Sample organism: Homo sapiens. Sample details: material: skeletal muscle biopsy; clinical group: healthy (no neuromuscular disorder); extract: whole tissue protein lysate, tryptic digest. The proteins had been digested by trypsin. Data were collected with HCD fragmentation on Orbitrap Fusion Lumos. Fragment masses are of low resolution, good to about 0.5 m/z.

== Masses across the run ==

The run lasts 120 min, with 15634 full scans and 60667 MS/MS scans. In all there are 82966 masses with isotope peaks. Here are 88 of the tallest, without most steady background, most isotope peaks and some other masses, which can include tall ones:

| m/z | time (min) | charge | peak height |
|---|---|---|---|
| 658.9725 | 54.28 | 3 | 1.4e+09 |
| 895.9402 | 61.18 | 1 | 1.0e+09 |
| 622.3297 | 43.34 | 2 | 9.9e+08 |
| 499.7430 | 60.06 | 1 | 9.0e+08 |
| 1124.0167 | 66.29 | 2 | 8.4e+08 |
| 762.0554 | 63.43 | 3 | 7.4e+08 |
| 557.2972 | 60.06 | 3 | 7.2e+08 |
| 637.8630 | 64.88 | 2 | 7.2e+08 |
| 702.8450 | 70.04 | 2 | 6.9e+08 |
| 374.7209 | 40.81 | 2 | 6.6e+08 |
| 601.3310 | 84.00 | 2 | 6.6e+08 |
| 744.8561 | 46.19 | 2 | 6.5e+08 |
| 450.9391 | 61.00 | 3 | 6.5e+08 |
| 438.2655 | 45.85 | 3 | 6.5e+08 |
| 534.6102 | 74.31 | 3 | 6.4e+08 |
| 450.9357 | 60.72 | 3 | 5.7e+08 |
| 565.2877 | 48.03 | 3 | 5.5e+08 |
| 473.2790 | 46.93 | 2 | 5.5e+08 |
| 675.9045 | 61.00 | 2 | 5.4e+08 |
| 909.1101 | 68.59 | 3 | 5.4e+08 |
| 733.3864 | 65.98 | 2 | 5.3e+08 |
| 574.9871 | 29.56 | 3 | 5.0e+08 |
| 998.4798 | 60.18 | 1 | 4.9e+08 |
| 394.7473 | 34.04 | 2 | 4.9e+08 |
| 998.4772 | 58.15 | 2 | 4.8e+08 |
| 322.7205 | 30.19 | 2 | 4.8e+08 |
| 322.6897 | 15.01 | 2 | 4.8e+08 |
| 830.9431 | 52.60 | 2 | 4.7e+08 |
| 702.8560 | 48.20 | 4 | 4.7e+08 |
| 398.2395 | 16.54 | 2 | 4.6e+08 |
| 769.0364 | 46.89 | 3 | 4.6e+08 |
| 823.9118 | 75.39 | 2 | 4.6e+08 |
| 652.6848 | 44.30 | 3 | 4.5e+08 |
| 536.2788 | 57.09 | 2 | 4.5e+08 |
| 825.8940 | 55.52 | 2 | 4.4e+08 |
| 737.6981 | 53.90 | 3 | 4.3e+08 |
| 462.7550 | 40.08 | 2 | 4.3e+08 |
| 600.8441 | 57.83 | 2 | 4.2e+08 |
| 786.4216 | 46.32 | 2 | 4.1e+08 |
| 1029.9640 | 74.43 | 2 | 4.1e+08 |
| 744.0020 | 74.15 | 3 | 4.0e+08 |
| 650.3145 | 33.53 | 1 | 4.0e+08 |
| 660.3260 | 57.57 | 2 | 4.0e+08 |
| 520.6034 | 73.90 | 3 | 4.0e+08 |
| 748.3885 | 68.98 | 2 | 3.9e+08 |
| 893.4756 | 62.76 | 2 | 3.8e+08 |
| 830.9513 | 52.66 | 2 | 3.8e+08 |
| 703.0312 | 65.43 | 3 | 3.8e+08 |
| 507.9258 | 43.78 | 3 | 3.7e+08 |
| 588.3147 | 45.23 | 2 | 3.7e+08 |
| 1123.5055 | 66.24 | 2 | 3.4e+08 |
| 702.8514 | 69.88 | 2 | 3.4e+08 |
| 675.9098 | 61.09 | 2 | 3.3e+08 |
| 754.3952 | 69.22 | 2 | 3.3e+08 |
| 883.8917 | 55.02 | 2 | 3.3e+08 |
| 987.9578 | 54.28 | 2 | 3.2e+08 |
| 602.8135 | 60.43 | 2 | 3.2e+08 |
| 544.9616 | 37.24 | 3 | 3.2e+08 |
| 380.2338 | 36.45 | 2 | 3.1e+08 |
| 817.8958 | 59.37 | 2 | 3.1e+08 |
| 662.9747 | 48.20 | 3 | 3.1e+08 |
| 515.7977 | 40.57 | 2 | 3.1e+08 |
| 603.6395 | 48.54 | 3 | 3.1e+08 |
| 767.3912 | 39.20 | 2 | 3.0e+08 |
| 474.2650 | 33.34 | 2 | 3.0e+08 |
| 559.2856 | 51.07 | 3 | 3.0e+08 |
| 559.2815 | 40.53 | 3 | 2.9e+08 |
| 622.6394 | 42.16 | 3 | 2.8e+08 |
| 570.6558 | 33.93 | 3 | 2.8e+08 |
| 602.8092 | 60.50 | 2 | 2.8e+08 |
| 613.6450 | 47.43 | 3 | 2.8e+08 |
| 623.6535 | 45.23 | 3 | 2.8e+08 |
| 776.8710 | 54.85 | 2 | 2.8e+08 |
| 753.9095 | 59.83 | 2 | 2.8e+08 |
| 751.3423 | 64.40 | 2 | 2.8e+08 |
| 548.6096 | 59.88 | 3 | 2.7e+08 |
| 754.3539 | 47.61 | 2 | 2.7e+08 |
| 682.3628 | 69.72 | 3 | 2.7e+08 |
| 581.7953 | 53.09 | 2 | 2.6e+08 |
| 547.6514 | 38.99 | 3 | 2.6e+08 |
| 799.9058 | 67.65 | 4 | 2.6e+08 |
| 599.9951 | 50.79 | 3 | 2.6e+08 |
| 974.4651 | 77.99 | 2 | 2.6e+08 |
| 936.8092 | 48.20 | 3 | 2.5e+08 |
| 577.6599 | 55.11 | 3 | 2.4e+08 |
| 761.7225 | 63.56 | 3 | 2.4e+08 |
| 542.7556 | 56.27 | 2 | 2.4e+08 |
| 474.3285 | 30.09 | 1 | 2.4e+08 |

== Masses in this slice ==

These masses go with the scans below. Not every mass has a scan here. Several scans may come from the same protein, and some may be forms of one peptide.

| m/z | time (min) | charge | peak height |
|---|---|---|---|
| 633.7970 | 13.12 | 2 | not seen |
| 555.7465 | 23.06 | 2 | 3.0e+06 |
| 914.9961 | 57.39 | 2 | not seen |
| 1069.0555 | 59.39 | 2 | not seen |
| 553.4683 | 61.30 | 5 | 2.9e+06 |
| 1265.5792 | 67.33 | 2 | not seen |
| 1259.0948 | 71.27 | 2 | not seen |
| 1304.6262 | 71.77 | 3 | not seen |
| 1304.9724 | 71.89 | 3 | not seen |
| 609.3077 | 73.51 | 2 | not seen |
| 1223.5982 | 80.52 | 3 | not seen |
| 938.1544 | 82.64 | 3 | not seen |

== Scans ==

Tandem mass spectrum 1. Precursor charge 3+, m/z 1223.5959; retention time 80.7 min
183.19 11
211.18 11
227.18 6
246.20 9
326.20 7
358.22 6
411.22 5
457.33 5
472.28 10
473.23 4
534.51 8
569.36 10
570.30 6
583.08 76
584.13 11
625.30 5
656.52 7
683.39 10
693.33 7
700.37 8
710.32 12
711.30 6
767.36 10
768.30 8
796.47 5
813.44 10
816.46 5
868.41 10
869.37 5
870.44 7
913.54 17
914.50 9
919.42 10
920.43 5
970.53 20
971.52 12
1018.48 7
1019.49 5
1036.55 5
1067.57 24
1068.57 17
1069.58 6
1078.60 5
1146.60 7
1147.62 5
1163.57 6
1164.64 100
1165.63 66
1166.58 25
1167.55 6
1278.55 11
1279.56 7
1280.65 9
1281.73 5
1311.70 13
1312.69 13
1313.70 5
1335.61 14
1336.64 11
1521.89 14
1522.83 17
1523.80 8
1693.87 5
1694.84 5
Identified fragments:
246.20 y2
358.22 y3-NH3
457.33 y8^2
472.28 y4
473.23 y4 M+1
534.51 y10^2
583.08 y11^2
625.30 b7-H2O
656.52 y12^2
683.39 b8-NH3
700.37 b8
796.47 b9-NH3
813.44 b9
816.46 y7
870.44 b10
913.54 y8
914.50 y8 M+1
970.53 y9
971.52 y9 M+1
1067.57 y10
1068.57 y10 M+1
1164.64 y11
1165.63 y11 M+1
1280.65 b14
1281.73 b14 M+1
1311.70 y12
1312.69 y12 M+1
1521.89 y14
1693.87 y16
1694.84 y16 M+1
Ranked matches: {"AMAINAAGIGPPSEPSDPEVAGDPIFPPGPPSC(cam)PEVK": "90%"}
From: Titin (TTN, Q8WZ42)

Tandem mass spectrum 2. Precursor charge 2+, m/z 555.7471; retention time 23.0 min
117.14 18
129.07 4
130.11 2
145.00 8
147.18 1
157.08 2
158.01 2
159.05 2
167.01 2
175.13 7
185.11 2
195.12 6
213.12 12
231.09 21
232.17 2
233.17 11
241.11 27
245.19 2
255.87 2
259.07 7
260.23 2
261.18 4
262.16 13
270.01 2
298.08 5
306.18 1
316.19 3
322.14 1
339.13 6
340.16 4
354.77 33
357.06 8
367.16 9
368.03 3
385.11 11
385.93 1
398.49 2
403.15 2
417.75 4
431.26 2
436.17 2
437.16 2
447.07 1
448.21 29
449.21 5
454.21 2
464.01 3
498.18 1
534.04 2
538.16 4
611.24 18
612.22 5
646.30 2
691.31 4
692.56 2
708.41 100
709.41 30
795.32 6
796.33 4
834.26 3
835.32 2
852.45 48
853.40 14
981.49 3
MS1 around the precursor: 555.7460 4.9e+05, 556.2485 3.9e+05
Identified fragments:
175.13 y1
231.09 a2
241.11 b2-H2O
259.07 b2
262.16 y2
298.08 b3-H2O
316.19 b3
354.77 y5^2
385.11 b4-H2O
385.93 b4-H2O M+1
403.15 b4
431.26 y3-NH3
448.21 y3
449.21 y3 M+1
611.24 y4
612.22 y4 M+1
691.31 y5-NH3
708.41 y5
709.41 y5 M+1
795.32 y6
796.33 y6 M+1
852.45 y7
853.40 y7 M+1
981.49 y8
Ranked matches: {"EEGSPYWSR": "99%"}
From: Titin (TTN, Q8WZ42)

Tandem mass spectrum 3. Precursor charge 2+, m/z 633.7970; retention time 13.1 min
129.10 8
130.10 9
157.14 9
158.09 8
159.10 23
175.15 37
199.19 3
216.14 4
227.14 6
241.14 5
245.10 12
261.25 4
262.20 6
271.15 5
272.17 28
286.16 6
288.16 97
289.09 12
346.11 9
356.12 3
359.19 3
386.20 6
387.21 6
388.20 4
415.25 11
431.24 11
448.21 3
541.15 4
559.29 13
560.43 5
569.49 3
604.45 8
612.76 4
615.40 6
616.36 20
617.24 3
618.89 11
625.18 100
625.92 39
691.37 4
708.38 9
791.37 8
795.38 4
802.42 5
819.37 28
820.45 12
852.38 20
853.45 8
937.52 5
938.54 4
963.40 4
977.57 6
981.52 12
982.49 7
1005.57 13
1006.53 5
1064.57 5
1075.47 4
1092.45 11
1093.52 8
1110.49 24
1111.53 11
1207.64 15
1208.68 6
Against scan 2, this peptide measures about 156.10 Da heavier. Recurring here: scan 2's y1, y2, y3, y5, y6, y7 and y8. Shifted by that mass: scan 2's b2 to 415.25 (b3 here), b4 to 559.29 (b5 here).
Identified fragments:
129.10 a1
157.14 y1-H2O
159.10 imm. W
175.15 y1
245.10 y2-NH3
262.20 y2
286.16 b2
387.21 a3
415.25 b3
431.24 y3-NH3
448.21 y3
559.29 b5
560.43 b5 M+1
625.18 precursor-H2O^2
691.37 y5-NH3
708.38 y5
791.37 a7
795.38 y6
802.42 b7-NH3
819.37 b7
820.45 b7 M+1
852.38 y7
853.45 y7 M+1
963.40 y8-H2O
977.57 a8
981.52 y8
982.49 y8 M+1
1005.57 b8
1006.53 b8 M+1
1064.57 a9
1075.47 b9-NH3
1092.45 b9
1110.49 y9
1111.53 y9 M+1
Ranked matches: {"REEGSPYWSR": "99%"}
From: Titin (TTN, Q8WZ42)

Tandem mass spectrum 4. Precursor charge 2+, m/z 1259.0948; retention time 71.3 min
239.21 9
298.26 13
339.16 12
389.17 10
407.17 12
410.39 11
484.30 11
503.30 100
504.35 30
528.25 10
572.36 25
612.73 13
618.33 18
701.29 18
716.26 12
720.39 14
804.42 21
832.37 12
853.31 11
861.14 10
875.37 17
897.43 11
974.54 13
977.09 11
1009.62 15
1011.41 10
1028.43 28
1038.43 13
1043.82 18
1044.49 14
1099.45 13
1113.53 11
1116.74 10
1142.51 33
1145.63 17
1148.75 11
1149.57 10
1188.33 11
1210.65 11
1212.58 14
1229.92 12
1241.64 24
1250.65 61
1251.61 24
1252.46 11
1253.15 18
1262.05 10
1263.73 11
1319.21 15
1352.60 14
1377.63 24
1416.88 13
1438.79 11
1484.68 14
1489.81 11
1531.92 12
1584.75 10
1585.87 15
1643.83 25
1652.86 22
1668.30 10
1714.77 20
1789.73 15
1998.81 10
Identified fragments:
389.17 y4-NH3
503.30 y5
504.35 y5 M+1
528.25 b6
618.33 y6
804.42 y7
875.37 y8
1011.41 b10-NH3
1028.43 b10
1044.49 y18^2
1113.53 a11
1212.58 a12
1352.60 b13-NH3
1489.81 y13
1652.86 y14
1789.73 y15
Ranked matches: {"NDGGSPVTHYIVEC(cam)LAWDPTGTK": "90%"}
From: Titin (TTN, Q8WZ42)

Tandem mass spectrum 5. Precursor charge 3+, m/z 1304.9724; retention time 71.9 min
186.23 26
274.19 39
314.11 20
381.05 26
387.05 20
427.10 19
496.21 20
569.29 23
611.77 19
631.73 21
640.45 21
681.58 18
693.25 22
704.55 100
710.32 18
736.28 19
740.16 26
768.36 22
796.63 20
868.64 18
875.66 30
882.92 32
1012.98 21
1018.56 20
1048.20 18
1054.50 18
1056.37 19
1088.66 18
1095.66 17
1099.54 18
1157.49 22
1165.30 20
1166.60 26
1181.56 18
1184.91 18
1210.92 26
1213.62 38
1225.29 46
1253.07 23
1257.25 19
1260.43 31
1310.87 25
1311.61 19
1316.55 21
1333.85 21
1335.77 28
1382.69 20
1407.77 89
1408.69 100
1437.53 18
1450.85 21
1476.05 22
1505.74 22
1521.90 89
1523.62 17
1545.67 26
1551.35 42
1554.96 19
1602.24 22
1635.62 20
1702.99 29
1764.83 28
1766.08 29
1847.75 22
Identified fragments:
274.19 b3
704.55 y13^2
875.66 y7
882.92 y16^2
1054.50 y20^2
1213.62 y11
1253.07 b26^2
1310.87 y12
1316.55 y25^2
1407.77 y13
1476.05 b31^2
1521.90 y29^2
1554.96 y14
1635.62 y32^2
1764.83 y16
Ranked matches: {"AMAINAAGIGPPSEPSDPEVAGDPIFPPGPPSC(cam)PEVKDK as its M+1 isotope": "85%"}
From: Titin (TTN, Q8WZ42)

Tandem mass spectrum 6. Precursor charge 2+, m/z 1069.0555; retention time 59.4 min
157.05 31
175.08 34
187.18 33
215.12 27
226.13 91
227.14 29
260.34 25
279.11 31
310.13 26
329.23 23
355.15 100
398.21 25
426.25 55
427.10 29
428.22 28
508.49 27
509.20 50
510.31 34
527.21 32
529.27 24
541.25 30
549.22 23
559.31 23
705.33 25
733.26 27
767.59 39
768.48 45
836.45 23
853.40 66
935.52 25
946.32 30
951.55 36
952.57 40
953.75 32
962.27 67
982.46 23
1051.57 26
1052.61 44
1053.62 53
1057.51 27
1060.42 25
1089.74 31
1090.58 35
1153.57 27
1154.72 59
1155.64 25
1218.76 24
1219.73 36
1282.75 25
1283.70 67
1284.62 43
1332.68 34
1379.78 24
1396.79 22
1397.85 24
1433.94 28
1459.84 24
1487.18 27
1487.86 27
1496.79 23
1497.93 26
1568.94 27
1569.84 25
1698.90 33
Identified fragments: nothing assigned
Ranked matches: not identified

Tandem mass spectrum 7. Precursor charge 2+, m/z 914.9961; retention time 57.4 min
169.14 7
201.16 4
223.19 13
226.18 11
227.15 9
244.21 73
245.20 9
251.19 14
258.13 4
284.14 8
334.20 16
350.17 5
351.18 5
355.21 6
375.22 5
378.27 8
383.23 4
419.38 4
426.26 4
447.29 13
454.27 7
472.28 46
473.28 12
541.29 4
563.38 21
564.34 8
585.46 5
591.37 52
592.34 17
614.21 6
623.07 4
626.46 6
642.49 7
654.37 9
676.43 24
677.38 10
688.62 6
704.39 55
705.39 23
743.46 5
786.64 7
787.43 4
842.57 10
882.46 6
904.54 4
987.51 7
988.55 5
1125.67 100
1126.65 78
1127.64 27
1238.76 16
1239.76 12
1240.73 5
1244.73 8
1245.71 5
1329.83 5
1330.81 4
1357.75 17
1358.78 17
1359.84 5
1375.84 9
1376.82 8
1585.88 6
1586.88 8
Identified fragments:
226.18 y2-H2O
244.21 y2
258.13 b3
355.21 b4
375.22 y3
426.26 a5
472.28 y4
473.28 y4 M+1
563.38 a6 or y11^2
585.46 y5
591.37 b6
592.34 b6 M+1
642.49 y6
676.43 a7
688.62 y13^2
704.39 b7
705.39 b7 M+1
743.46 y7
786.64 y15^2
842.57 y8
987.51 b10
988.55 b10 M+1
1125.67 y11
1126.65 y11 M+1
1238.76 y12
1239.76 y12 M+1
1244.73 b13
1245.71 b13 M+1
1329.83 a14
1357.75 b14
1358.78 y13-NH3
1359.84 y13-NH3 M+1
1375.84 y13
1376.82 y13 M+1
1585.88 b16
Ranked matches: {"AGEPVHIPADVTGLPMPK": "90%"}
From: Titin (TTN, Q8WZ42)

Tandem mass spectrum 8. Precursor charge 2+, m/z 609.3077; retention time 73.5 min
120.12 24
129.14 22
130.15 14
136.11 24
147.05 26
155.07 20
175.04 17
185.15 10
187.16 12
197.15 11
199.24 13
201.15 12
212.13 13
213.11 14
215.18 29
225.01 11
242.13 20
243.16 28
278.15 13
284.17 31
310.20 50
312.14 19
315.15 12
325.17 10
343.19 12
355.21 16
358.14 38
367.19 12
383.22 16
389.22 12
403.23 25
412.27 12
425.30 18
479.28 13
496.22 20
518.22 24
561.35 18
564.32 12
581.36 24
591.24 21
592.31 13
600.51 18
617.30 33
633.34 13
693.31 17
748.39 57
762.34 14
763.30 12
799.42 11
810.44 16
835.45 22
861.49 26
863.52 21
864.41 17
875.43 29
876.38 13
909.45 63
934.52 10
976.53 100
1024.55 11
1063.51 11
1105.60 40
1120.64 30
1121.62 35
Identified fragments:
129.14 y1-H2O
147.05 y1
155.07 b2
278.15 y2
284.17 b3
310.20 y5^2
355.21 a4
383.22 b4
389.22 y3-H2O
581.36 b6-H2O
600.51 precursor-H2O^2
835.45 y7
934.52 y8
1063.51 y9
1120.64 y10
Ranked matches: {"PGEVTDVIEMK": "99%"}
From: Titin (TTN, Q8WZ42)

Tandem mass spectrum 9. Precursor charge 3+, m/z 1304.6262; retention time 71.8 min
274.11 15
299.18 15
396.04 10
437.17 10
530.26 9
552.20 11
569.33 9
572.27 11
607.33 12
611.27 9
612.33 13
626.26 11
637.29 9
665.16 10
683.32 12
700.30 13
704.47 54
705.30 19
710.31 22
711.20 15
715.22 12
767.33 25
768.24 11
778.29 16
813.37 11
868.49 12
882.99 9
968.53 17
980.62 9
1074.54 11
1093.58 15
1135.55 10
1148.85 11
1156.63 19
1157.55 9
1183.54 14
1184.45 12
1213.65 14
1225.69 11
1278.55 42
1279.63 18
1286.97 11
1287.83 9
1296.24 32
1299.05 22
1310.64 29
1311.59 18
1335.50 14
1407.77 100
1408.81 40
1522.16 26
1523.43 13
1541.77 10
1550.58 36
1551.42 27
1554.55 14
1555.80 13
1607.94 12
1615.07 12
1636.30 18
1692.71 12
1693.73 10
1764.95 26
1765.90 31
Against scan 1, the neutral mass is about 243.09 Da heavier. The peaks in common include scan 1's b8 and b9. Shifted by that mass, divided by the ion's charge: scan 1's y8 to 1156.63 (y10 here), y9 to 1213.65 (y11 here), y10 to 1310.64 (y12 here), y11 to 1407.77 (y13 here), y11^2 to 704.47 (y13^2 here).
Identified fragments:
274.11 b3
530.26 y9^2
572.27 b6
607.33 y11^2
626.26 b7-NH3
683.32 b8-NH3
700.30 b8
704.47 y13^2
813.37 b9
882.99 y16^2
1074.54 b23^2
1156.63 y10
1157.55 y10 M+1
1213.65 y11
1299.05 precursor-H2O^3
1310.64 y12
1311.59 y12 M+1
1407.77 y13
1408.81 y13 M+1
1522.16 y29^2
1550.58 y30^2
1764.95 y16
1765.90 y16 M+1
Ranked matches: {"AMAINAAGIGPPSEPSDPEVAGDPIFPPGPPSC(cam)PEVKDK": "90%"}
From: Titin (TTN, Q8WZ42)

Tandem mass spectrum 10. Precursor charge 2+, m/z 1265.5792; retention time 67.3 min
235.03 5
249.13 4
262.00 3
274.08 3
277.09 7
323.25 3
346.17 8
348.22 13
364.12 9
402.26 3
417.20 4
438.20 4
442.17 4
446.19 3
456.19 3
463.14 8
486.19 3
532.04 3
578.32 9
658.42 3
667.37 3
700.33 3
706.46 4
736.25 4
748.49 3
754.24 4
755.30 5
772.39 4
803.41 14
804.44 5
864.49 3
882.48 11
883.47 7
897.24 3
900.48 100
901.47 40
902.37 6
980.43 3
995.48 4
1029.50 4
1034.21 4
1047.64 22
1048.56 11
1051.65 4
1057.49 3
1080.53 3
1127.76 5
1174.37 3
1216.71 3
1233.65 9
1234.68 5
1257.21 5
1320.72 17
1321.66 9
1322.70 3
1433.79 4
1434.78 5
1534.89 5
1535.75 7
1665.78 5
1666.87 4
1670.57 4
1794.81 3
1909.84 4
Identified fragments:
249.13 a2
274.08 y3-NH3
277.09 b2
346.17 b3-H2O
348.22 y4
364.12 b3
578.32 y6
706.46 y7
736.25 b7
803.41 y8
804.44 y8 M+1
882.48 y9-H2O
900.48 y9
901.47 y9 M+1
1029.50 y10-H2O
1047.64 y10
1048.56 y10 M+1
1080.53 b10-NH3
1127.76 y21^2
1216.71 y11-NH3
1233.65 y11
1234.68 y11 M+1
1320.72 y12
1321.66 y12 M+1
1433.79 y13
1534.89 y14
1665.78 y15
1666.87 y15 M+1
1794.81 y16
1909.84 y17
Ranked matches: {"FESVSADQ(deam)MTLSWFPPKDDGGSK": "40%", "FESVSADQMTLSWFPPKDDGGSK as its M+1 isotope": "25%"}
The extra dalton could be deamidation or an isotope peak.
From: Titin (TTN, Q8WZ42), if the peptide is right

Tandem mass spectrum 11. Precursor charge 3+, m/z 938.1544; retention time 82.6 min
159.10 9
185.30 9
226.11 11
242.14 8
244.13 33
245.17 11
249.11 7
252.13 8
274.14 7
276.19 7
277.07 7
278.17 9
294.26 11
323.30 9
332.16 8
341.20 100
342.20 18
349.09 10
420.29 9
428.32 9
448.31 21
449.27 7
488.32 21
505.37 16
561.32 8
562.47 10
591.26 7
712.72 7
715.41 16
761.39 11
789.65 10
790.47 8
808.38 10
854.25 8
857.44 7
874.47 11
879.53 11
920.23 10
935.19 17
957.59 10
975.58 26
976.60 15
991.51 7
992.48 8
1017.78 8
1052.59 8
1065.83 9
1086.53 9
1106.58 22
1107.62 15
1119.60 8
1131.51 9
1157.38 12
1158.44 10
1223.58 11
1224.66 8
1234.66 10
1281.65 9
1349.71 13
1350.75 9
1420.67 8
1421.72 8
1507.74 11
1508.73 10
Identified fragments:
159.10 imm. W
226.11 y2-H2O
244.13 y2
252.13 b3
323.30 y3-H2O
341.20 y3
349.09 b4
420.29 a5
448.31 b5
449.27 b5 M+1
488.32 y4
505.37 b6
715.41 b8
761.39 y6
854.25 b17^2
857.44 y7-NH3
874.47 y7
957.59 y8-H2O
975.58 y8
976.60 y8 M+1
1017.78 b20-H2O^2
1106.58 y9
1107.62 y9 M+1
1119.60 b11
1234.66 y10
1281.65 y23^2
1349.71 y11
1350.75 y11 M+1
1420.67 y12
1421.72 y12 M+1
1507.74 y13
1508.73 y13 M+1
Ranked matches: {"PGPPVGPIKFESVSADQMTLSWFPPK": "99%"}
From: Titin (TTN, Q8WZ42)

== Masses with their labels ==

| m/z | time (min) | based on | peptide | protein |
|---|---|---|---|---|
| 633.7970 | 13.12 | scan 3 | REEGSPYWSR | TTN |
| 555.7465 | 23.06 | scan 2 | EEGSPYWSR | TTN |
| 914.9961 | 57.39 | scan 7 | AGEPVHIPADVTGLPMPK | TTN |
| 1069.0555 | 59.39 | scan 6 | no label | - |
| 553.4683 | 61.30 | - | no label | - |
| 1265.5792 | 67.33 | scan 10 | FESVSADQ(deam)MTLSWFPPKDDGGSK (only a guess) | TTN, if the peptide is right |
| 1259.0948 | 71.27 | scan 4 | NDGGSPVTHYIVEC(cam)LAWDPTGTK | TTN |
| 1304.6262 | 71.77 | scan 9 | AMAINAAGIGPPSEPSDPEVAGDPIFPPGPPSC(cam)PEVKDK | TTN |
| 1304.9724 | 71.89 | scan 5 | AMAINAAGIGPPSEPSDPEVAGDPIFPPGPPSC(cam)PEVKDK as its M+1 isotope | TTN |
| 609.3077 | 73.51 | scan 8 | PGEVTDVIEMK | TTN |
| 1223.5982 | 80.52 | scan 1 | AMAINAAGIGPPSEPSDPEVAGDPIFPPGPPSC(cam)PEVK | TTN |
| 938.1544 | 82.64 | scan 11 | PGPPVGPIKFESVSADQMTLSWFPPK | TTN |

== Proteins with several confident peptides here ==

- Scans 1, 2, 3, 4, 5, 7, 8, 9 and 11: 8 peptides of Titin (TTN, Q8WZ42). These scans cover residues 16339-16356, 16565-16574, 16605-16643, 16964-16986, 17144-17169 and 17433-17443 of its 34350 residues. Scan 10 may belong here too.